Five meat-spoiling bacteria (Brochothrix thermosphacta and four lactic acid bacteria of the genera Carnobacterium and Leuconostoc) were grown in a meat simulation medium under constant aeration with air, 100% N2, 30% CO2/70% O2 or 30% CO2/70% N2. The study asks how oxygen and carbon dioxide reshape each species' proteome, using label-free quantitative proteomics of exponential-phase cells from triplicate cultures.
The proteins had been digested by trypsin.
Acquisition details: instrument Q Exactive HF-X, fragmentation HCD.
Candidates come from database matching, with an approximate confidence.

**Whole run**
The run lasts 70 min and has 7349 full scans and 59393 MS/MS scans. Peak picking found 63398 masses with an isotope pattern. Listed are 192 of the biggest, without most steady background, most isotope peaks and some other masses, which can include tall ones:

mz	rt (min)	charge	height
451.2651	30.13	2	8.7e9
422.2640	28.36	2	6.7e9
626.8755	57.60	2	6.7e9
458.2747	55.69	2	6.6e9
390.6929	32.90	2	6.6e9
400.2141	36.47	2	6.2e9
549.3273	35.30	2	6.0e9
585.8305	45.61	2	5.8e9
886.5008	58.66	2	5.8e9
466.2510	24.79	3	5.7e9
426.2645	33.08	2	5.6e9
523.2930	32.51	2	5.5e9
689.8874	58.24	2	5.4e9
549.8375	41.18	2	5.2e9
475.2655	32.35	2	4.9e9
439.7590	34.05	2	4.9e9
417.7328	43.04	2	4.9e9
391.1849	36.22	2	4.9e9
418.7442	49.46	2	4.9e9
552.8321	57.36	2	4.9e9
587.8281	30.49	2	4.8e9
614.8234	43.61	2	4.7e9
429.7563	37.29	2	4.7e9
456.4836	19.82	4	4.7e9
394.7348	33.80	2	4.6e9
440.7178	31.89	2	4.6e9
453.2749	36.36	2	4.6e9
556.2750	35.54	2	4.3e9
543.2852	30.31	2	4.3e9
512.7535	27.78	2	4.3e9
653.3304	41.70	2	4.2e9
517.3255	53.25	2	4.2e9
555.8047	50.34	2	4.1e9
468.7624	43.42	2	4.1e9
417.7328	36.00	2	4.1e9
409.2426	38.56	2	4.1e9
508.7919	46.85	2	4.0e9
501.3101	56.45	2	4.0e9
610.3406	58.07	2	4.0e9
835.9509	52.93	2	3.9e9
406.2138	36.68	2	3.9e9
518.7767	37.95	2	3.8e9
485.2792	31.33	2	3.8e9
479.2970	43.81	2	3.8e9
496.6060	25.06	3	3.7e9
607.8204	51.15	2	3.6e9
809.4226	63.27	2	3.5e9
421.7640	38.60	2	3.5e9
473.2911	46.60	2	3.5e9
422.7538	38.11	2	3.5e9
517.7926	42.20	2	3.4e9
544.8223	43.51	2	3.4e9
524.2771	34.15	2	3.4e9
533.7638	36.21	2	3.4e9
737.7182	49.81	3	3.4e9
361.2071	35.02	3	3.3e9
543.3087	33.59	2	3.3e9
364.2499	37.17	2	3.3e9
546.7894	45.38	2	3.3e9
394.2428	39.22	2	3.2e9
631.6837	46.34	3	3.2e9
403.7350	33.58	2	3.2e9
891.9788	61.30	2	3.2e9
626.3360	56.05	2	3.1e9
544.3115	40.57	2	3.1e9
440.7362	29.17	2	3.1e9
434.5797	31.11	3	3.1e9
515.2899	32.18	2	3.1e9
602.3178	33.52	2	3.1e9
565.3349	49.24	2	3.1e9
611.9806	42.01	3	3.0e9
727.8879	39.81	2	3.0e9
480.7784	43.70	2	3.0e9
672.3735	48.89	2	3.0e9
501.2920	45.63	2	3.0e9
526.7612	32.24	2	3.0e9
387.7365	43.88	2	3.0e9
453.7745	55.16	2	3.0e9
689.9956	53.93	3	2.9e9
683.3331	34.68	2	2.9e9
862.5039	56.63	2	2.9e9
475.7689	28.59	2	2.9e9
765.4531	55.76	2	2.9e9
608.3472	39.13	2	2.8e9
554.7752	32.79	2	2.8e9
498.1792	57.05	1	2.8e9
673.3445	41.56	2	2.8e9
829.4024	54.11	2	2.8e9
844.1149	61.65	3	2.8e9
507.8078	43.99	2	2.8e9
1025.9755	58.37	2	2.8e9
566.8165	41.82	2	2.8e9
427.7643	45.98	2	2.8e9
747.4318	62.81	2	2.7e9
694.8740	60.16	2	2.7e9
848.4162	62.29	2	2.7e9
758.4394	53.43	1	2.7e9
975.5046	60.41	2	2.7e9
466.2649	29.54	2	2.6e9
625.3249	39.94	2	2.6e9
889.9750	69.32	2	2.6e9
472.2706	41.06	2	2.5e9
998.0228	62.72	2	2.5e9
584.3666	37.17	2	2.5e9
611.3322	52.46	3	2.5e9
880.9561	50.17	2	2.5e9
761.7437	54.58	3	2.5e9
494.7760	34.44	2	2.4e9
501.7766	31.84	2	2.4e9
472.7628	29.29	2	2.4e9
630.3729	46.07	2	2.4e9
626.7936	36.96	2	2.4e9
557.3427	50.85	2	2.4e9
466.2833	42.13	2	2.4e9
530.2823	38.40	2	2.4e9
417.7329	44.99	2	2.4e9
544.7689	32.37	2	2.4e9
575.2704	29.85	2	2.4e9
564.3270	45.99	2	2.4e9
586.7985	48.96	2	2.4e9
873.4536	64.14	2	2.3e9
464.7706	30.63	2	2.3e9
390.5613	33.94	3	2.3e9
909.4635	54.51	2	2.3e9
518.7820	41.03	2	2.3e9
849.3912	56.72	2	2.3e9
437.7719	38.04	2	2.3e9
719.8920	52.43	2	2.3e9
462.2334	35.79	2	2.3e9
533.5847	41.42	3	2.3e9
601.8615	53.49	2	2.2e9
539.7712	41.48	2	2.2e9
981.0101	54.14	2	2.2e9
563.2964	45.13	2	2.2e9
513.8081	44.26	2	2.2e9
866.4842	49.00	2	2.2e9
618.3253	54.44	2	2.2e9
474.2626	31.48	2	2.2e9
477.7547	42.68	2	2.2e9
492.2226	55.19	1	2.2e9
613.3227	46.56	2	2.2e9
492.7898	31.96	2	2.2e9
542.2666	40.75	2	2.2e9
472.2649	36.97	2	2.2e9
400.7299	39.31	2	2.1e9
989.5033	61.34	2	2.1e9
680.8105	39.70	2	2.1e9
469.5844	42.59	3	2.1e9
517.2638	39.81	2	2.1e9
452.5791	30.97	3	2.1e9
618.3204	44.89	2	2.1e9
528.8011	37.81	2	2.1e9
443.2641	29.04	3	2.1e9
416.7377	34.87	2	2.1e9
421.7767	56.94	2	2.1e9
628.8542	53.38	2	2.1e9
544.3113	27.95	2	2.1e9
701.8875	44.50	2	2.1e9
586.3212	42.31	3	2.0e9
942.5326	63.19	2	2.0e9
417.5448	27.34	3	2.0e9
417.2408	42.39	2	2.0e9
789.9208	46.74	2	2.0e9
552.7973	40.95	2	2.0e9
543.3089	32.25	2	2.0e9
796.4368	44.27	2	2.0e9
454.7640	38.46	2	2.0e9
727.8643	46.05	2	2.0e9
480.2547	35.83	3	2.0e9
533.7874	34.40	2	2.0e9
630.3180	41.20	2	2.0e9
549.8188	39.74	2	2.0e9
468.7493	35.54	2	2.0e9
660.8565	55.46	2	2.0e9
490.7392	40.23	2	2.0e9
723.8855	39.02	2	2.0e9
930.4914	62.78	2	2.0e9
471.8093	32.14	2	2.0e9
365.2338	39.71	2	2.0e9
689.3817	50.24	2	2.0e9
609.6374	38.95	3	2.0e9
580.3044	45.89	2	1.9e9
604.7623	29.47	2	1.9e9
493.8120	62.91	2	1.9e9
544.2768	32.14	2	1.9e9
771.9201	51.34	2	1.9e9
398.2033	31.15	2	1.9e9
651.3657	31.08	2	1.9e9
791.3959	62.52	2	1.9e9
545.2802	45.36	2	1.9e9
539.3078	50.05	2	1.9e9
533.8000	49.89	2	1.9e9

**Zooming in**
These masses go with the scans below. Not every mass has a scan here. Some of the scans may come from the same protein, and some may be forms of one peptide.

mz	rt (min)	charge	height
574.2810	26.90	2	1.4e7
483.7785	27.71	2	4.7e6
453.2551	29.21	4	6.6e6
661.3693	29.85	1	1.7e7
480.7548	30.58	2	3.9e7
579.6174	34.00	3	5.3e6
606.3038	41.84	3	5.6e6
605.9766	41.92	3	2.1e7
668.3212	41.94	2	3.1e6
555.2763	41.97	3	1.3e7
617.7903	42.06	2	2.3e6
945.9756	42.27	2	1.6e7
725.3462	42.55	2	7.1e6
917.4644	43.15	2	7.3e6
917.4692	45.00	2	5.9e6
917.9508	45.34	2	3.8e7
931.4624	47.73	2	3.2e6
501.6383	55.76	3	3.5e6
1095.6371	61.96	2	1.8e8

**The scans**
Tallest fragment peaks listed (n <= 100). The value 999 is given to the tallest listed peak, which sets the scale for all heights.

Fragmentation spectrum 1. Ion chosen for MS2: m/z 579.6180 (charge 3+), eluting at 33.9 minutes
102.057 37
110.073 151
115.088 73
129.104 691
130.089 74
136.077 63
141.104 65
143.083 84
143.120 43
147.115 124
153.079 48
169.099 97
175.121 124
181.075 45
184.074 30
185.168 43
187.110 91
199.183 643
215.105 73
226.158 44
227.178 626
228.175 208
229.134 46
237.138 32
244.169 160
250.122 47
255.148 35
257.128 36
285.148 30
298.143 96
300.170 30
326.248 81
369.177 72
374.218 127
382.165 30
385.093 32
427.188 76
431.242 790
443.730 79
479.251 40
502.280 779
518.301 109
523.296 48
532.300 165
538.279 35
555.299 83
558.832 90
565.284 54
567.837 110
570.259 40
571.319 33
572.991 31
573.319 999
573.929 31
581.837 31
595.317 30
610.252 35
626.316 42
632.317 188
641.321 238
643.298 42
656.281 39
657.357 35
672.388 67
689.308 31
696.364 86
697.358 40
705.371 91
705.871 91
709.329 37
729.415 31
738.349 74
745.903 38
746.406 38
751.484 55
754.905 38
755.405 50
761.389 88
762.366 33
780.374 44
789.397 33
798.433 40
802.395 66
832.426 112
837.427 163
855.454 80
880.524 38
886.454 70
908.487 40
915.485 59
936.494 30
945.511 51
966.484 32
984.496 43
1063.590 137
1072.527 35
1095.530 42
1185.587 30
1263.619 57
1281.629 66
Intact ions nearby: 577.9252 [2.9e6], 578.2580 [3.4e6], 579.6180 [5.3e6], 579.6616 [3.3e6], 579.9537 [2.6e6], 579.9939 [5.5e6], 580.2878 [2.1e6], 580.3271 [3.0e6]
Assignment: [Carbamyl]-HYAHIDAPGHADYVK
Confidence in the match: 0.35
Matched peaks: y1+ = 147.115, y5+ = 595.317, y7+ = 789.397, y8+ = 886.454, y8++ = 443.730, y9++ = 479.251, y10+ = 1072.527, y13++ = 697.358, b1+ = 181.075, y1-H2O+ = 129.104, y1-NH3+ = 130.089, y2-H2O+ = 228.175, a1+ = 153.079, imm H = 110.073, imm Y = 136.077

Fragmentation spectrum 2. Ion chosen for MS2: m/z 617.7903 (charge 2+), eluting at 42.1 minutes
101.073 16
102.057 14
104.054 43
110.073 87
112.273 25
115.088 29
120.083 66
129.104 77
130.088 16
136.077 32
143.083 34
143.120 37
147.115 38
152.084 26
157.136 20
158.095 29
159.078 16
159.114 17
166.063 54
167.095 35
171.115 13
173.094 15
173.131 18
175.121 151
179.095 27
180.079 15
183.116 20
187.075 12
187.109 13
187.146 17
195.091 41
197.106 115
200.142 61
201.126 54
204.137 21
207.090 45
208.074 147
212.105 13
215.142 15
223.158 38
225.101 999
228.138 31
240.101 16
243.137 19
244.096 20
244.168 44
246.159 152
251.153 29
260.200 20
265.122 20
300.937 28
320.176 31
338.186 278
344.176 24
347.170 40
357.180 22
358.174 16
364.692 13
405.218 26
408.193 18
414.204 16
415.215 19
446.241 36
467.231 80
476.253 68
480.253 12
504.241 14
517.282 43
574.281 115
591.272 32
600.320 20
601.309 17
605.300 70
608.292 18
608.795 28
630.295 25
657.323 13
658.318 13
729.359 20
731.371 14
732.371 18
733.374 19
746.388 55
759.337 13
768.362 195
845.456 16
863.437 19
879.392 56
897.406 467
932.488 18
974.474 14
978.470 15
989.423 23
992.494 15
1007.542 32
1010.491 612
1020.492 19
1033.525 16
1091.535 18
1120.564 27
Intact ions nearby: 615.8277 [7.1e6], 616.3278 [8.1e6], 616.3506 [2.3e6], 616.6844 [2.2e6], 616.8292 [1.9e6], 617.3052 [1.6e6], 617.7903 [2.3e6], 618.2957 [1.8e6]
Assignment: SHIEYETEAR
Confidence in the match: 0.90
Matched peaks: y1+ = 175.121, y2+ = 246.159, y4+ = 476.253, y5+ = 605.300, y6+ = 768.362, y7+ = 897.406, y8+ = 1010.491, y9++ = 574.281, b2+ = 225.101, b3+ = 338.186, b4+ = 467.231, b5+ = 630.295, b6+ = 759.337, y1-NH3+ = 158.095, y3-NH3+ = 358.174, y7-H2O+ = 879.392, b2-H2O+ = 207.090, b3-H2O+ = 320.176, a2+ = 197.106, precursor-H2O++ = 608.795, int IE-CO = 215.142, int HI-CO = 223.158, int IE = 243.137, int HI = 251.153, imm E = 102.057, imm H = 110.073, imm Y = 136.077

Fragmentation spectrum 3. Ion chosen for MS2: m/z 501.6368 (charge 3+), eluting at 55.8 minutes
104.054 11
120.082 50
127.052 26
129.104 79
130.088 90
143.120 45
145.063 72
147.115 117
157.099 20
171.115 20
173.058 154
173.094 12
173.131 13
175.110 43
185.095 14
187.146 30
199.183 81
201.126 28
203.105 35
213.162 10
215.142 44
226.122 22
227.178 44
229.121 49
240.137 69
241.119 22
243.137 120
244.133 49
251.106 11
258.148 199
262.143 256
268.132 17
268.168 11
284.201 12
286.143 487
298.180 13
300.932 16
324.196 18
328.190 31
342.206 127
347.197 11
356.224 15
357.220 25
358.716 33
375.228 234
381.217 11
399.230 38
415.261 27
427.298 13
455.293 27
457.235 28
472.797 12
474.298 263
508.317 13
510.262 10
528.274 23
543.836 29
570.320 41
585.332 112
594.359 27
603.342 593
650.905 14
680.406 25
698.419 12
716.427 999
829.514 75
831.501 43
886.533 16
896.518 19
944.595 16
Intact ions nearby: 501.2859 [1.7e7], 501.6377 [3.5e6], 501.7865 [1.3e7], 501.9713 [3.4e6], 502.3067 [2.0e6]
Assignment: TTLTAAISK[Carbamidomethyl]VLAEK
Confidence in the match: 0.35
Matched peaks: y1+ = 147.115, y3+ = 347.197, y7+ = 831.501, y8+ = 944.595, y8++ = 472.797, y9++ = 508.317, y10++ = 543.836, y11++ = 594.359, y12++ = 650.905, b2+ = 203.105, y1-H2O+ = 129.104, y1-NH3+ = 130.088, y2-H2O+ = 258.148, b2-H2O+ = 185.095, b3-H2O+ = 298.180, b4-H2O+ = 399.230, a2+ = 175.110

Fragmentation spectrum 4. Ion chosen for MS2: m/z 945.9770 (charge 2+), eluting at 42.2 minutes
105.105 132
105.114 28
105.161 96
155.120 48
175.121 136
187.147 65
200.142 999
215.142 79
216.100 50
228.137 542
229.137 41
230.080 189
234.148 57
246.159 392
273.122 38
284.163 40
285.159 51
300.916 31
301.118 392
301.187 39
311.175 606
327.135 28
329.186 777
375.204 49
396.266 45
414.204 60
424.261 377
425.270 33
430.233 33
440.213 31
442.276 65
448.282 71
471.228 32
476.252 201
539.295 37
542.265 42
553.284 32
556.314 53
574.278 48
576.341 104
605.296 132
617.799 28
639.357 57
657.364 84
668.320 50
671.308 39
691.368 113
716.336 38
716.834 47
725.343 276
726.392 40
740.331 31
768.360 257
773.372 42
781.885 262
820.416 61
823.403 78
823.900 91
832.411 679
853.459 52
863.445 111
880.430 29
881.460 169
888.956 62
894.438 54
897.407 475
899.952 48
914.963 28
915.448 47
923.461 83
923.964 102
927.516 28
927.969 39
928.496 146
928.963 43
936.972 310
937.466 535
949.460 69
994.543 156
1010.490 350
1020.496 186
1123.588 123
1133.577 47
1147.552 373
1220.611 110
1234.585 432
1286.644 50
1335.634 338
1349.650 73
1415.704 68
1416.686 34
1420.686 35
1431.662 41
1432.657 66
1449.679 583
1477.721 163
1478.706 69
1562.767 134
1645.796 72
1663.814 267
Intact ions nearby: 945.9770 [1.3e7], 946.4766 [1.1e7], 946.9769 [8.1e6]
Against scan 2, this peptide measures about 656.37 Da heavier. Recurring here: scan 2's y1+, y2+, y4+, y5+, y6+, y7+, y8+ and y9++. Moved by the same mass: scan 2's b2+ to 881.460 (b8+ here), b3+ to 994.543 (b9+ here), b4+ to 1123.588 (b10+ here), b5+ to 1286.644 (b11+ here), b6+ to 1415.704 (b12+ here).
Assignment: [Carbamidomethyl]-GITINTSHIEYETEAR
Confidence in the match: 0.80
Matched peaks: y1+ = 175.121, y2+ = 246.159, y3+ = 375.204, y4+ = 476.252, y5+ = 605.296, y6+ = 768.360, y7+ = 897.407, y8+ = 1010.490, y9+ = 1147.552, y9++ = 574.278, y10+ = 1234.585, y10++ = 617.799, y11+ = 1335.634, y11++ = 668.320, y12+ = 1449.679, y12++ = 725.343, y13+ = 1562.767, y13++ = 781.885, y14+ = 1663.814, y14++ = 832.411, y15++ = 888.956, b2+ = 228.137, b3+ = 329.186, b4+ = 442.276, b5+ = 556.314, b6+ = 657.364, b8+ = 881.460, b9+ = 994.543, b10+ = 1123.588, b11+ = 1286.644, b12+ = 1415.704, b14+ = 1645.796, b14++ = 823.403, y12-H2O+ = 1431.662, y12-NH3+ = 1432.657, y12-H2O++ = 716.336, y12-NH3++ = 716.834, y13-NH3++ = 773.372, y14-NH3++ = 823.900, b3-H2O+ = 311.175, b4-H2O+ = 424.261, b6-H2O+ = 639.357, b7-H2O+ = 726.392, b8-H2O+ = 863.445, a2+ = 200.142, a8+ = 853.459, precursor-H2O++ = 936.972, precursor-NH3++ = 937.466, int IT-CO = 187.147, int IT = 215.142, int NT = 216.100, int TINT = 430.233

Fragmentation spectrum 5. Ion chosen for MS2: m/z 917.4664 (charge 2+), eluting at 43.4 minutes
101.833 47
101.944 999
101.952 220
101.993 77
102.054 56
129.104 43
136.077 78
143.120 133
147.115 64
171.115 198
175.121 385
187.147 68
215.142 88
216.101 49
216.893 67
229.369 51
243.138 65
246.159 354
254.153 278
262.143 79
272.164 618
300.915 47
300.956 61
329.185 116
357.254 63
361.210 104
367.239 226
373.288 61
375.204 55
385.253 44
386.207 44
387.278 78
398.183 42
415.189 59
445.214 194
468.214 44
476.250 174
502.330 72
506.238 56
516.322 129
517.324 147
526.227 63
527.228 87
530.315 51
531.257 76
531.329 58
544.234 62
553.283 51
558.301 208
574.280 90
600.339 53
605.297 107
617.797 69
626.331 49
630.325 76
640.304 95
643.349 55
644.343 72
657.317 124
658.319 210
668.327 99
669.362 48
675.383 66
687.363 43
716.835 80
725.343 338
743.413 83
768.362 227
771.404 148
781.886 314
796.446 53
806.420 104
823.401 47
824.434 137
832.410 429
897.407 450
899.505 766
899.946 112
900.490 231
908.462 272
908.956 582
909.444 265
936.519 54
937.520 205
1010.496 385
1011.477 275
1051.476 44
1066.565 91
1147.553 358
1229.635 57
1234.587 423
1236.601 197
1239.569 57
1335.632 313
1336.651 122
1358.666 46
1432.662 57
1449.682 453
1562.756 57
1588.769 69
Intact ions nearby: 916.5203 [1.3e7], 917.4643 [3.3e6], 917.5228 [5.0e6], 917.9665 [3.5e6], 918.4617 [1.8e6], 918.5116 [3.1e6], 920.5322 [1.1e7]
Against scan 2, the neutral mass is about 599.35 Da heavier. Shared peaks include that scan's y1+, y2+, y4+, y5+, y6+, y7+, y8+ and y9++. Moved by the same mass: that scan's b3+ to 937.520 (b9+ here), b4+ to 1066.565 (b10+ here), b5+ to 1229.635 (b11+ here), b6+ to 1358.666 (b12+ here).
Assignment: GITINTSHIEYETEAR
Confidence in the match: 0.99
Matched peaks: y1+ = 175.121, y2+ = 246.159, y3+ = 375.204, y4+ = 476.250, y5+ = 605.297, y6+ = 768.362, y7+ = 897.407, y8+ = 1010.496, y9+ = 1147.553, y9++ = 574.280, y10+ = 1234.587, y10++ = 617.797, y11+ = 1335.632, y11++ = 668.327, y12+ = 1449.682, y12++ = 725.343, y13+ = 1562.756, y13++ = 781.886, y14++ = 832.410, b2+ = 171.115, b3+ = 272.164, b4+ = 385.253, b6+ = 600.339, b8+ = 824.434, b9+ = 937.520, b10+ = 1066.565, b11+ = 1229.635, b12+ = 1358.666, b14+ = 1588.769, y12-NH3+ = 1432.662, y12-NH3++ = 716.835, y14-H2O++ = 823.401, b3-H2O+ = 254.153, b4-H2O+ = 367.239, b7-H2O+ = 669.362, b8-H2O+ = 806.420, a2+ = 143.120, a4+ = 357.254, a8+ = 796.446, precursor-H2O++ = 908.462, precursor-NH3++ = 908.956, int IT-CO = 187.147, int IT = 215.142, int NT = 216.101, int IE = 243.138, int TIN = 329.185, imm Y = 136.077

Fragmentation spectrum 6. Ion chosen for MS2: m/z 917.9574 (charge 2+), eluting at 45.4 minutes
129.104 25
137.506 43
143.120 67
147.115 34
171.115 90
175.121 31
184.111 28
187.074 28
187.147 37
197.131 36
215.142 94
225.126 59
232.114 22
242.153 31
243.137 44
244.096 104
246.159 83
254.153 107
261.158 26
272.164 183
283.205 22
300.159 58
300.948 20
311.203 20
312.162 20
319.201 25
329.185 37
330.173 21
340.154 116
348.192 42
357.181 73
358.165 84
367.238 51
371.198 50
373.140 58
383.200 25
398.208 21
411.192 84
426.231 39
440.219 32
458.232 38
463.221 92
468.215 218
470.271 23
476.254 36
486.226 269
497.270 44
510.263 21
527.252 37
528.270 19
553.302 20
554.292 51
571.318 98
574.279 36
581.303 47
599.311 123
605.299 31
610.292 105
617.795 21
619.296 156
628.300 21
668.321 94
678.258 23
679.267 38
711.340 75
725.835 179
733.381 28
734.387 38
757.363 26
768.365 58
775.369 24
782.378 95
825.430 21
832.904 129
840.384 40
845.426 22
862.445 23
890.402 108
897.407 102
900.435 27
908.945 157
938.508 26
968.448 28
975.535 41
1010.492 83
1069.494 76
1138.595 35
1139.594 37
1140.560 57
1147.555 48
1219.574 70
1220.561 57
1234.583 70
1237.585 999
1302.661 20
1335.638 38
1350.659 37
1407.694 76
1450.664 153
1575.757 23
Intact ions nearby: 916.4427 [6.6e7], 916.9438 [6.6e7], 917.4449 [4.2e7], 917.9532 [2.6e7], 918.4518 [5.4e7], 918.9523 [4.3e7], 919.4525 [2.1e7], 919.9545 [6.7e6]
Compared with scan 5, this peptide measures about 0.98 Da heavier. The peaks in common include scan 5's y7+, y8+, y9+, y9++, y10+, y10++, y11+ and y11++. Moved by the same mass, divided by the ion's charge: scan 5's b9+ to 938.508, y12+ to 1450.664, y12++ to 725.835, y13++ to 782.378, y14++ to 832.904.
Assignment: GITIN[Deamidated]TSHIEYETEAR
Confidence in the match: 0.99
Matched peaks: y1+ = 175.121, y2+ = 246.159, y4+ = 476.254, y5+ = 605.299, y6+ = 768.365, y7+ = 897.407, y8+ = 1010.492, y9+ = 1147.555, y9++ = 574.279, y10+ = 1234.583, y10++ = 617.795, y11+ = 1335.638, y11++ = 668.321, y12+ = 1450.664, y12++ = 725.835, y13++ = 782.378, y14++ = 832.904, b2+ = 171.115, b3+ = 272.164, b9+ = 938.508, b3-H2O+ = 254.153, b4-H2O+ = 367.238, a2+ = 143.120, precursor-H2O++ = 908.945, int TIN[Deamidated]-H2O = 312.162, int TIN[Deamidated] = 330.173

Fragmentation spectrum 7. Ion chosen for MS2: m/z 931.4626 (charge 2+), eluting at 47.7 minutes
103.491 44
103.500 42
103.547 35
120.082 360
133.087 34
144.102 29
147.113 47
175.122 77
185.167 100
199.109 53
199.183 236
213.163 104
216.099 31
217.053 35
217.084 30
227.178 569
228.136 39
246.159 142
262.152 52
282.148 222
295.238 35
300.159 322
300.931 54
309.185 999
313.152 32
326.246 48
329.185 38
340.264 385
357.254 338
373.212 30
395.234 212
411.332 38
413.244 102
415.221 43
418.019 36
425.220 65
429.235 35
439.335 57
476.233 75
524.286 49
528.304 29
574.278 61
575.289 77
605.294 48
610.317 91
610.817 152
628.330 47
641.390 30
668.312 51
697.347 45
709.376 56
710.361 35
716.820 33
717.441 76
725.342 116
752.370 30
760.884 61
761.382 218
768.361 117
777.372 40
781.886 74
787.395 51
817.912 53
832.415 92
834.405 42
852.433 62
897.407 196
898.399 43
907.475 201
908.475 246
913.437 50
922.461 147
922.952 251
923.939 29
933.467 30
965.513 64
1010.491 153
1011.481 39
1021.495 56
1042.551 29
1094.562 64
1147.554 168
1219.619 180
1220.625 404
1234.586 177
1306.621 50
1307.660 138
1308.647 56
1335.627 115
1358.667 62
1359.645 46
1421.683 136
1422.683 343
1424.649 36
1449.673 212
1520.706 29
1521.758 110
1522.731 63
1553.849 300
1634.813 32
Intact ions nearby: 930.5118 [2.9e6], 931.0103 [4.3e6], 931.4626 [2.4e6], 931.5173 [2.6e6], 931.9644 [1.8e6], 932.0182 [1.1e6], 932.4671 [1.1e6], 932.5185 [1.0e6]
Relative to scan 5, the neutral mass is about 27.99 Da heavier. Shared peaks include that scan's y9++, y10+, y11+, y11++, y12+, y12++, y13++ and y14++. Shifted by that mass: that scan's b2+ to 199.109, b3+ to 300.159, b4+ to 413.244, b6+ to 628.330, b8+ to 852.433.
Assignment: [Formyl]-GITINTSHIEYETEAR
Confidence in the match: 0.70
Matched peaks: y1+ = 175.122, y2+ = 246.159, y5+ = 605.294, y6+ = 768.361, y7+ = 897.407, y8+ = 1010.491, y9+ = 1147.554, y9++ = 574.278, y10+ = 1234.586, y11+ = 1335.627, y11++ = 668.312, y12+ = 1449.673, y12++ = 725.342, y13++ = 781.886, y14++ = 832.415, b2+ = 199.109, b3+ = 300.159, b4+ = 413.244, b6+ = 628.330, b8+ = 852.433, b9+ = 965.513, b10+ = 1094.562, y12-NH3++ = 716.820, b3-H2O+ = 282.148, b4-H2O+ = 395.234, b6-H2O+ = 610.317, precursor-H2O++ = 922.461, precursor-NH3++ = 922.952, int TIN = 329.185

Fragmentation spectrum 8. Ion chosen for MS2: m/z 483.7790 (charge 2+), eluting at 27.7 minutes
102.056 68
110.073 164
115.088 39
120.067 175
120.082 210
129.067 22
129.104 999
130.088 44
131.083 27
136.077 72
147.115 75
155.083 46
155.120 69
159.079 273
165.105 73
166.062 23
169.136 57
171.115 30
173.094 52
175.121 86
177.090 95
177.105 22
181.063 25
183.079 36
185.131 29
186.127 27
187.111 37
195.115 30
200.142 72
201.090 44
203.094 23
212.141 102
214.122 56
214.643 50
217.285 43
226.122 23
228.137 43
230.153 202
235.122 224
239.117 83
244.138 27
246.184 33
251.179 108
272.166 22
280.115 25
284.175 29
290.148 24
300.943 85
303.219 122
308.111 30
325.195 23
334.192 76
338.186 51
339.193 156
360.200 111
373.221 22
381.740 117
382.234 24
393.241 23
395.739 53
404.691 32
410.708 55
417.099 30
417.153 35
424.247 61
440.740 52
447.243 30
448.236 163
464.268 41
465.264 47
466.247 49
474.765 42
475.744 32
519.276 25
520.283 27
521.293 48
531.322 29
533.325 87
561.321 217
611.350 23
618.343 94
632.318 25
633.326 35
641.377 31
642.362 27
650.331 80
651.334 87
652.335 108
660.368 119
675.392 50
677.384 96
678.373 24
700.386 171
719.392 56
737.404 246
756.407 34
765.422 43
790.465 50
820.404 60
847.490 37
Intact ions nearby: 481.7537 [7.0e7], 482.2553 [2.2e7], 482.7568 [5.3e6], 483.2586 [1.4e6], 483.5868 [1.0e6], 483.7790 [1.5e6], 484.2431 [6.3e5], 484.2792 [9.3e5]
Assignment: TKPHVNIGT
Confidence in the match: 0.95
Matched peaks: y1+ = 120.067, y2+ = 177.090, y7+ = 737.404, b2+ = 230.153, b4+ = 464.268, b6+ = 677.384, b6++ = 339.193, b7+ = 790.465, b7++ = 395.739, b8+ = 847.490, b8++ = 424.247, y1-H2O+ = 102.056, y2-H2O+ = 159.079, y3-H2O+ = 272.166, y7-H2O+ = 719.392, y7-H2O++ = 360.200, b2-H2O+ = 212.141, b4-NH3+ = 447.243, precursor-H2O++ = 474.765, int PHV = 334.192, int PHVN = 448.236, int PHVNI = 561.321, int PHVNIG = 618.343, imm H = 110.073

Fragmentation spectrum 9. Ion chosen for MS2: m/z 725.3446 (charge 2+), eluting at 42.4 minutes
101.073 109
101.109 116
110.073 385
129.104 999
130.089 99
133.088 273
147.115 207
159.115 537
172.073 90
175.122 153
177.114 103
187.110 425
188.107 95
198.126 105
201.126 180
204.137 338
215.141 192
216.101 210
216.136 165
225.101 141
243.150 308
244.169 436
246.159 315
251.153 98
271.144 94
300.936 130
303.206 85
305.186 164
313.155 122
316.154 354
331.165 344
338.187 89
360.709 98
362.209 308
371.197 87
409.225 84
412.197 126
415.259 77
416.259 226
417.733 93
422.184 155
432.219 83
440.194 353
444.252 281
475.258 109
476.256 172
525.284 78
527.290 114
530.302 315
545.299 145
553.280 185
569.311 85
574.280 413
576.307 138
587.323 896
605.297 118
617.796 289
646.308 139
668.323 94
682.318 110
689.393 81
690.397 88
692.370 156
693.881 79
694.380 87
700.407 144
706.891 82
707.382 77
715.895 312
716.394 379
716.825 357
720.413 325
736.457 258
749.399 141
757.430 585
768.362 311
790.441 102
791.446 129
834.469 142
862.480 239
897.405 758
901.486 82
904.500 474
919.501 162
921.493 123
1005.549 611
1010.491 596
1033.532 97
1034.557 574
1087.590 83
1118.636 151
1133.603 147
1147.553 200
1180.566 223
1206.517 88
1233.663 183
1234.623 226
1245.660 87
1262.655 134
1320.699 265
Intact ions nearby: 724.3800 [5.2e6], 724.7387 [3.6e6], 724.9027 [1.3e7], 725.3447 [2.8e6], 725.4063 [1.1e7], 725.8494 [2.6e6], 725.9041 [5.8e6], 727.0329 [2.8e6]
Relative to scan 2, this peptide measures about 215.11 Da heavier. Recurring here: that scan's y1+, y2+, y4+, y5+, y6+, y7+, y8+ and y9++.
Assignment: NTSHIEYETEAR
Confidence in the match: 0.99
Matched peaks: y1+ = 175.122, y2+ = 246.159, y4+ = 476.256, y5+ = 605.297, y6+ = 768.362, y7+ = 897.405, y8+ = 1010.491, y9+ = 1147.553, y9++ = 574.280, y10++ = 617.796, y11++ = 668.323, b2+ = 216.101, b4+ = 440.194, b5+ = 553.280, b6+ = 682.318, b4-H2O+ = 422.184, a2+ = 188.107, a4+ = 412.197, a5+ = 525.284, precursor-NH3++ = 716.825, int SHI = 338.187, imm H = 110.073

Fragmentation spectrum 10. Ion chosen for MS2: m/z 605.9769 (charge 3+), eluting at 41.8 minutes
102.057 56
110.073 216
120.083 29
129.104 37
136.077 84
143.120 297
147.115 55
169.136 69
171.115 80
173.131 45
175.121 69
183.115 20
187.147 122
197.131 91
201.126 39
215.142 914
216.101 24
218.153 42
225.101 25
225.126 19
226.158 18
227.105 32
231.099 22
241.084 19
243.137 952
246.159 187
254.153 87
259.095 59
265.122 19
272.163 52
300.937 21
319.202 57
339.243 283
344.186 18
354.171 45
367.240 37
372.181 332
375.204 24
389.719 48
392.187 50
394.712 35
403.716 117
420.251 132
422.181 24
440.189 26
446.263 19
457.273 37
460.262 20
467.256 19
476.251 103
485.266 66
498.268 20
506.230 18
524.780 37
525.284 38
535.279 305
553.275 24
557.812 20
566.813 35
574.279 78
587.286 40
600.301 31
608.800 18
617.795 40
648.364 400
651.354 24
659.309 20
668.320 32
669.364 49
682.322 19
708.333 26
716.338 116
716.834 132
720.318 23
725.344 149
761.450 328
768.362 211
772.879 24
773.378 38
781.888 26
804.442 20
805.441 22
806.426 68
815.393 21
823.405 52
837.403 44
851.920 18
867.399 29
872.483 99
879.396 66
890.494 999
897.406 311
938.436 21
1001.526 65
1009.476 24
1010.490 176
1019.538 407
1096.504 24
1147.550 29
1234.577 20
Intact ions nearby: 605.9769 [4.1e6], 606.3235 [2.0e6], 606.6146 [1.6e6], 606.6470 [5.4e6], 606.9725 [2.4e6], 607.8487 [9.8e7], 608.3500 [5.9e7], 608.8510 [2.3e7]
Compared with scan 5, the neutral mass is about 18.01 Da lighter. Shared peaks include scan 5's y4+, y6+, y7+, y8+, y9+, y9++, y10+ and y10++. Moved by the same mass, divided by the ion's charge: scan 5's b8+ to 806.426, y11++ to 659.309, y12++ to 716.338, y13++ to 772.879, y14++ to 823.405.
Assignment: GITINT[Dehydrated]SHIEYETEAR
Confidence in the match: 0.70
Other possibilities: GIT[Dehydrated]INTSHIEYETEAR - 0.05
The site of the modification is ambiguous.
Matched peaks for the leading candidate: y1+ = 175.121, y2+ = 246.159, y3+ = 375.204, y4+ = 476.251, y6+ = 768.362, y7+ = 897.406, y8+ = 1010.490, y9+ = 1147.550, y9++ = 574.279, y10+ = 1234.577, y10++ = 617.795, y11++ = 659.309, y12++ = 716.338, y13++ = 772.879, y14++ = 823.405, b2+ = 171.115, b3+ = 272.163, b7+ = 669.364, b8+ = 806.426, b8++ = 403.716, b9++ = 460.262, b10++ = 524.780, y5-H2O+ = 587.286, y7-H2O+ = 879.396, b3-H2O+ = 254.153, b4-H2O+ = 367.240, b7-H2O+ = 651.354, b8-H2O++ = 394.712, a2+ = 143.120, precursor-NH3+++ = 600.301, int NT[Dehydrated]SH = 422.181, imm E = 102.057, imm H = 110.073, imm Y = 136.077, b10++ M+1 = 525.284, y12++ M+1 = 716.834, y13++ M+1 = 773.378

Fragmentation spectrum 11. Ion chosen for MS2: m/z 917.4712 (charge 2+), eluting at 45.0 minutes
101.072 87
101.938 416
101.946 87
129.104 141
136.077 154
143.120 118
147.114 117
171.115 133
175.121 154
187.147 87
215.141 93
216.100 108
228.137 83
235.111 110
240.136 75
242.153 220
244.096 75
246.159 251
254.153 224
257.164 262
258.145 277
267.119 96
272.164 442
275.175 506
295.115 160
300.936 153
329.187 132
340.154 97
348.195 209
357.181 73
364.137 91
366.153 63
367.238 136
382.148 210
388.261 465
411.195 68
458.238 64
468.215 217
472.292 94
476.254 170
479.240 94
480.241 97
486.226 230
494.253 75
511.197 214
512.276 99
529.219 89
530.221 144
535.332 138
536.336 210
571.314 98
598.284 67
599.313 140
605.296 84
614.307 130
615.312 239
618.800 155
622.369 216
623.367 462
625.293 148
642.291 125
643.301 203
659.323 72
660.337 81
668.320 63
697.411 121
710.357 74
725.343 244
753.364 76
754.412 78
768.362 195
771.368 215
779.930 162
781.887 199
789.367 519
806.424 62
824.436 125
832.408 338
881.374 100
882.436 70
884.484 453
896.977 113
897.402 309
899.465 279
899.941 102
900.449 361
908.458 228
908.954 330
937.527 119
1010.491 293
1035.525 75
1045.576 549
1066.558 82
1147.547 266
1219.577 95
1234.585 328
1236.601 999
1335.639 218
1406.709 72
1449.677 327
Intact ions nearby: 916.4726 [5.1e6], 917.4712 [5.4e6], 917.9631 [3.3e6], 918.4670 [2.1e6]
The same precursor as scan 5, but 2 min later. Recurring here: that scan's y9+, y10+, y11+, y11++, y12+, y12++, y13++ and y14++.
Assignment: GITINTSHIEYETEAR
Confidence in the match: 0.90
Matched peaks: y1+ = 175.121, y2+ = 246.159, y4+ = 476.254, y5+ = 605.296, y6+ = 768.362, y7+ = 897.402, y8+ = 1010.491, y9+ = 1147.547, y10+ = 1234.585, y11+ = 1335.639, y11++ = 668.320, y12+ = 1449.677, y12++ = 725.343, y13++ = 781.887, y14++ = 832.408, b2+ = 171.115, b3+ = 272.164, b8+ = 824.436, b9+ = 937.527, b10+ = 1066.558, y4-H2O+ = 458.238, b3-H2O+ = 254.153, b4-H2O+ = 367.238, b8-H2O+ = 806.424, a2+ = 143.120, precursor-H2O++ = 908.458, precursor-NH3++ = 908.954, int TIN = 329.187, imm Y = 136.077

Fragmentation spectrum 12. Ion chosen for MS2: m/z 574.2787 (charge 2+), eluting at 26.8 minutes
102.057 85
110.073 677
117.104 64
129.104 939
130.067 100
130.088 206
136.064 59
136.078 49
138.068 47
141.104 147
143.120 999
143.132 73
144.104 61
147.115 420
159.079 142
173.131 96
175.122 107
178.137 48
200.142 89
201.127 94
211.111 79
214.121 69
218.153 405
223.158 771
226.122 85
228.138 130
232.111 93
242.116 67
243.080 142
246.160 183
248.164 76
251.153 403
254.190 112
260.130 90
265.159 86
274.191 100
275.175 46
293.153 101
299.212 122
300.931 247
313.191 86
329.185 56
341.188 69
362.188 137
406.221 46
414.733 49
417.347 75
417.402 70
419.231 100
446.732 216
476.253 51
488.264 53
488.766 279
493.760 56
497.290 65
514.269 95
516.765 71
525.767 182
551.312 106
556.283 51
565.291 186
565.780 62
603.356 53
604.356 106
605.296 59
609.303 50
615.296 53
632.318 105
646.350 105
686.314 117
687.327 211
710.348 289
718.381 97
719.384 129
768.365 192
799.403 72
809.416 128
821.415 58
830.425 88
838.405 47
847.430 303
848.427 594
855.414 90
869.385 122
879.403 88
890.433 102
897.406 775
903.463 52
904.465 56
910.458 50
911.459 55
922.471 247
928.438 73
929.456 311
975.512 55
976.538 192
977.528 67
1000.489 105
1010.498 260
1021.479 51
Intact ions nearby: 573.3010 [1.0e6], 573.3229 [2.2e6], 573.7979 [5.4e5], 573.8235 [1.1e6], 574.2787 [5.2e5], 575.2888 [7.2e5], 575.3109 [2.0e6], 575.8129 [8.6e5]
Against scan 2, this peptide measures about 87.02 Da lighter. The peaks in common include scan 2's y1+, y2+, y4+, y5+, y6+, y7+ and y8+.
Assignment: HIEYETEAR
Confidence in the match: 0.99
Matched peaks: y1+ = 175.122, y2+ = 246.160, y4+ = 476.253, y5+ = 605.296, y6+ = 768.365, y7+ = 897.406, y8+ = 1010.498, b2+ = 251.153, y7-H2O+ = 879.403, b3-H2O+ = 362.188, a2+ = 223.158, imm E = 102.057, imm H = 110.073, imm Y = 136.078

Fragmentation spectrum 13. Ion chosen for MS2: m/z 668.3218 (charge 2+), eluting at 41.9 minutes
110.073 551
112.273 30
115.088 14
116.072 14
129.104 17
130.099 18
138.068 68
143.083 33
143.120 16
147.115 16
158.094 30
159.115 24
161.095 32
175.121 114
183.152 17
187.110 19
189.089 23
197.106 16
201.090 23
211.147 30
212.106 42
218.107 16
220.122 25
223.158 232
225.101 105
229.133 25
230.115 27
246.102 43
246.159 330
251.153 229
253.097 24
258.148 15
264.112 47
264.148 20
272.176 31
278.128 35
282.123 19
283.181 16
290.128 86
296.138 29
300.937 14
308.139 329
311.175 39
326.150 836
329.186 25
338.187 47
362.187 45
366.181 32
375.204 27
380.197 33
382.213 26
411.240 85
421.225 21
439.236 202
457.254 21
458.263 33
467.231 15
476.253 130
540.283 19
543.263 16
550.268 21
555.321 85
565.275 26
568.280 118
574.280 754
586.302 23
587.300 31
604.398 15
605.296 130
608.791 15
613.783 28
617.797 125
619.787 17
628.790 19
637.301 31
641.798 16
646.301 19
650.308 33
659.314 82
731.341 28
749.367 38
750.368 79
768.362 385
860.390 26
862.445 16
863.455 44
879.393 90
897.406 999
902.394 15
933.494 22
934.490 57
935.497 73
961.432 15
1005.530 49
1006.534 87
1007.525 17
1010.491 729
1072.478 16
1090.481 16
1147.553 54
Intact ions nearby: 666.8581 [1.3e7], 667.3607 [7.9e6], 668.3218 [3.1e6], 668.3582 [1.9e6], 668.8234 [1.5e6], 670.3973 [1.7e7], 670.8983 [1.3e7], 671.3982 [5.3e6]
Against scan 2, this peptide measures about 101.06 Da heavier. Shared peaks include scan 2's y1+, y2+, y4+, y5+, y6+, y7+, y8+ and y9++. Moved by the same mass: that scan's b5+ to 731.341 (b6+ here), b6+ to 860.390 (b7+ here).
Assignment: TSHIEYETEAR
Confidence in the match: 0.99
Matched peaks: y1+ = 175.121, y2+ = 246.159, y3+ = 375.204, y4+ = 476.253, y5+ = 605.296, y6+ = 768.362, y7+ = 897.406, y8+ = 1010.491, y9+ = 1147.553, y9++ = 574.280, y10++ = 617.797, b2+ = 189.089, b3+ = 326.150, b4+ = 439.236, b5+ = 568.280, b6+ = 731.341, b7+ = 860.390, b8+ = 961.432, b9+ = 1090.481, y1-NH3+ = 158.094, y2-NH3+ = 229.133, y7-H2O+ = 879.393, y9-H2O++ = 565.275, y10-H2O++ = 608.791, b3-H2O+ = 308.139, b4-H2O+ = 421.225, b5-H2O+ = 550.268, b9-H2O+ = 1072.478, a2+ = 161.095, a4+ = 411.240, a5+ = 540.283, precursor-H2O++ = 659.314, int SH-CO = 197.106, int EA = 201.090, int HI-CO = 223.158, int SH = 225.101, int HI = 251.153, int SHI = 338.187, int HIE-H2O = 362.187, int HIE = 380.197, int SHIE = 467.231, int HIEY = 543.263, imm H = 110.073

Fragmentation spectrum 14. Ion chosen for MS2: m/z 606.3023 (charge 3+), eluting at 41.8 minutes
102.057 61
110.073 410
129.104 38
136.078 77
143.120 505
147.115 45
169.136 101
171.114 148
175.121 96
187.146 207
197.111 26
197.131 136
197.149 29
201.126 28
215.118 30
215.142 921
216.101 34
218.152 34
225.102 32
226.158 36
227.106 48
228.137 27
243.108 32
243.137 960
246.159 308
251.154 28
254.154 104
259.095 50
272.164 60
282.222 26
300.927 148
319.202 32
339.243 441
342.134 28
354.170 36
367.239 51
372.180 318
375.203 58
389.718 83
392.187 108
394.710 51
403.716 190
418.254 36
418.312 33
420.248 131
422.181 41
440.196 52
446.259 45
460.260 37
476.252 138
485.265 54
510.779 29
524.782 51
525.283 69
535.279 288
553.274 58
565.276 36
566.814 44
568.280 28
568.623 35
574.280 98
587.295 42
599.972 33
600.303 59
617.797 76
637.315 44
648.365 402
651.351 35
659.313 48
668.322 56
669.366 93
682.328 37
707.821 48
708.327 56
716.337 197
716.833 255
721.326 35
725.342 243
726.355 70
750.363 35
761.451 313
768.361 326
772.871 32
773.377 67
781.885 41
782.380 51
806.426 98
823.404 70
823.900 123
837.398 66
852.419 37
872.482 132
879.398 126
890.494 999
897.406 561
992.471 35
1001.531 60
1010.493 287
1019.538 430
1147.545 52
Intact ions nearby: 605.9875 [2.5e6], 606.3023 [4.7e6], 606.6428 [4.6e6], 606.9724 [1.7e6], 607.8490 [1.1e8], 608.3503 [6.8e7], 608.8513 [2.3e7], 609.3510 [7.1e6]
Relative to scan 5, the neutral mass is about 17.03 Da lighter. Recurring here: scan 5's y4+, y6+, y7+, y8+, y9+, y9++, y10++ and y11++. Moved by the same mass, divided by the ion's charge: that scan's y12++ to 716.833, y13++ to 773.377, y14++ to 823.900.
Assignment: GITIN[Ammonia-loss]TSHIEYETEAR
Confidence in the match: 0.75
Matched peaks: y1+ = 175.121, y2+ = 246.159, y3+ = 375.203, y4+ = 476.252, y6+ = 768.361, y7+ = 897.406, y8+ = 1010.493, y9+ = 1147.545, y9++ = 574.280, y10++ = 617.797, y11++ = 668.322, y12++ = 716.833, y13++ = 773.377, y14++ = 823.900, y15+++ = 587.295, b2+ = 171.114, b3+ = 272.164, y7-H2O+ = 879.398, y8-H2O+ = 992.471, y9-H2O++ = 565.276, y11-H2O++ = 659.313, y12-H2O++ = 707.821, b3-H2O+ = 254.154, b4-H2O+ = 367.239, a2+ = 143.120, precursor-H2O+++ = 600.303, imm E = 102.057, imm H = 110.073, imm Y = 136.078, y12-H2O++ M+1 = 708.327

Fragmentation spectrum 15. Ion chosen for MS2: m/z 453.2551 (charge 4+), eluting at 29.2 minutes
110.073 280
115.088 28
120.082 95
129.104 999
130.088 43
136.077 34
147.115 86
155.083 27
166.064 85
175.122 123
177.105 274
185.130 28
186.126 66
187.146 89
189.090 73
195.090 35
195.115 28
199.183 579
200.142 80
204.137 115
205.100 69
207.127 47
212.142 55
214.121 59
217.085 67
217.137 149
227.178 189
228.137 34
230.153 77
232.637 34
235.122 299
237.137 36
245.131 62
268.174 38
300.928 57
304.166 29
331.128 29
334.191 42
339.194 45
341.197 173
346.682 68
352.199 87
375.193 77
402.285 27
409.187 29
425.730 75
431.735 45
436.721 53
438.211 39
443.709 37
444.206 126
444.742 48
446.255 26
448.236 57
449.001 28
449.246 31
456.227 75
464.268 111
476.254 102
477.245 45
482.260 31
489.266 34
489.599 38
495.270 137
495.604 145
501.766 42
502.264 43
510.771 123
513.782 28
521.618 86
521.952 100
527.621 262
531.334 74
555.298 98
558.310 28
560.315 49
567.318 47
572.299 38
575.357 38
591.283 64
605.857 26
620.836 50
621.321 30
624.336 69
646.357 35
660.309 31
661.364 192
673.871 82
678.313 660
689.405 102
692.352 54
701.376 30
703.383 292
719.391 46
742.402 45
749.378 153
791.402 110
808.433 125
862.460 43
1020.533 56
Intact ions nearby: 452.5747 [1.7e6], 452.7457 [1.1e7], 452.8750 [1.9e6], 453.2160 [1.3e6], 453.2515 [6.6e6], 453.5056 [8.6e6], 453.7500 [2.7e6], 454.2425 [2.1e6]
Relative to scan 8, the neutral mass is about 843.45 Da heavier. Shared peaks include that scan's b2+, b4+ and b6++. Shifted by that mass: scan 8's y2+ to 1020.533 (y10+ here).
Assignment: TKPHVNIGTIGHVDHGK
Confidence in the match: 0.99
Matched peaks: y1+ = 147.115, y2+ = 204.137, y3+ = 341.197, y4+ = 456.227, y5+ = 555.298, y6+ = 692.352, y6++ = 346.682, y7+ = 749.378, y7++ = 375.193, y8+ = 862.460, y8++ = 431.735, y9++ = 482.260, y10+ = 1020.533, y10++ = 510.771, y11++ = 567.318, y12++ = 624.336, y13++ = 673.871, y14++ = 742.402, y14+++ = 495.270, y15+++ = 527.621, b2+ = 230.153, b4+ = 464.268, b4++ = 232.637, b6++ = 339.194, y1-H2O+ = 129.104, y1-NH3+ = 130.088, y2-H2O+ = 186.126, y4-H2O+ = 438.211, y10-H2O++ = 501.766, y11-H2O++ = 558.310, b2-H2O+ = 212.142, b4-H2O+ = 446.255, precursor-NH3++++ = 449.001, int PHV = 334.191, int GHVD = 409.187, int PHVN = 448.236, imm H = 110.073, y14+++ M+1 = 495.604, y10-H2O++ M+1 = 502.264

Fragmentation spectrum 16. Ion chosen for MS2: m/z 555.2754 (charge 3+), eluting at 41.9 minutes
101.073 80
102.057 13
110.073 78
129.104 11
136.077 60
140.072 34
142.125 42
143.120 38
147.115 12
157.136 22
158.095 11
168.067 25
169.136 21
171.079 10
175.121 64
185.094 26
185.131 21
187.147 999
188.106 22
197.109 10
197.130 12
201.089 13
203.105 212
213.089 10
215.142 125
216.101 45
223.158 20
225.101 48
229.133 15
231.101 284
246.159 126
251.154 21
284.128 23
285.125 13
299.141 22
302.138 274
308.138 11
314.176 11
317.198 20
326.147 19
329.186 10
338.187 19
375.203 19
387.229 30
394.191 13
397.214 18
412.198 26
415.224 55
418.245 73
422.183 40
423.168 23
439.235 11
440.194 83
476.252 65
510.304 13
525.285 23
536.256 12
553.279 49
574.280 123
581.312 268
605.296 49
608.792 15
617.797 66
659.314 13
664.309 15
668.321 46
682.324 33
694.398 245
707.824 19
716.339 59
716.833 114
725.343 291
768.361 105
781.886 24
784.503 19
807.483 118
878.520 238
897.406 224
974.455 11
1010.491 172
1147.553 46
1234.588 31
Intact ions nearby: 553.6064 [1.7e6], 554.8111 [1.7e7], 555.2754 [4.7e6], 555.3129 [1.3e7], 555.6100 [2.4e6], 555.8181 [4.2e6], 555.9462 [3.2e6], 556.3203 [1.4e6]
Relative to scan 5, the neutral mass is about 170.11 Da lighter. Recurring here: that scan's y8+, y9+, y9++, y10+, y10++, y11++, y12++ and y13++. Moved by the same mass: scan 5's b4+ to 215.142 (b2+ here).
Assignment: TINTSHIEYETEAR
Confidence in the match: 0.99
Matched peaks: y1+ = 175.121, y2+ = 246.159, y3+ = 375.203, y3++ = 188.106, y4+ = 476.252, y5+ = 605.296, y6+ = 768.361, y7+ = 897.406, y8+ = 1010.491, y9+ = 1147.553, y9++ = 574.280, y10+ = 1234.588, y10++ = 617.797, y11++ = 668.321, y12++ = 725.343, y13++ = 781.886, b2+ = 215.142, b3+ = 329.186, y1-NH3+ = 158.095, y2-NH3+ = 229.133, y10-H2O++ = 608.792, y11-H2O++ = 659.314, y12-H2O++ = 716.339, y12-NH3++ = 716.833, b2-H2O+ = 197.130, a2+ = 187.147, int EA = 201.089, int ET-CO = 203.105, int ET-H2O = 213.089, int NT = 216.101, int HI-CO = 223.158, int SH = 225.101, int ET = 231.101, int HI = 251.154, int TEA-H2O = 284.128, int TEA = 302.138, int TSH-H2O = 308.138, int TSH = 326.147, int SHI = 338.187, int TSHI = 439.235, int NTSH = 440.194, imm E = 102.057, imm H = 110.073, imm Y = 136.077

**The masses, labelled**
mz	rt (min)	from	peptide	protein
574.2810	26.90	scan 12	HIEYETEAR	tuf
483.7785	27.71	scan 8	TKPHVNIGT	tuf
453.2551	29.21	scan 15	TKPHVNIGTIGHVDHGK	tuf
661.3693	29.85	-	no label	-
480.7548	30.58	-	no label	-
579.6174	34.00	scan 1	[Carbamyl]-HYAHIDAPGHADYVK (only a guess)	tuf, if the peptide is right
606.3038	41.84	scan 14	GITIN[Ammonia-loss]TSHIEYETEAR (uncertain)	tuf, if the peptide is right
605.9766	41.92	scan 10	GITINT[Dehydrated]SHIEYETEAR (uncertain)	tuf, if the peptide is right
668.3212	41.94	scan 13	TSHIEYETEAR	tuf
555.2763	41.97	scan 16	TINTSHIEYETEAR	tuf
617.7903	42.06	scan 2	SHIEYETEAR	tuf
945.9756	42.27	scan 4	[Carbamidomethyl]-GITINTSHIEYETEAR (uncertain)	tuf, if the peptide is right
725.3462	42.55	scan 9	NTSHIEYETEAR	tuf
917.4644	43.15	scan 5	GITINTSHIEYETEAR	tuf
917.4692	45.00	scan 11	GITINTSHIEYETEAR	tuf
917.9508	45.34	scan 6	GITIN[Deamidated]TSHIEYETEAR	tuf
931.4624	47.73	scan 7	[Formyl]-GITINTSHIEYETEAR (uncertain)	tuf, if the peptide is right
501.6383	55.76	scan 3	TTLTAAISK[Carbamidomethyl]VLAEK (only a guess)	tuf, if the peptide is right
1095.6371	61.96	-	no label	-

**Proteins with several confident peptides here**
- Scans 2, 5, 6, 8, 9, 11, 12, 13, 15 and 16: 8 peptides of Elongation factor Tu (tuf, A0A9Q3XTX4). These scans cover residues 9-25 and 60-75 of its 395 residues. Scans 1, 3, 4, 7, 10 and 14 may belong here too.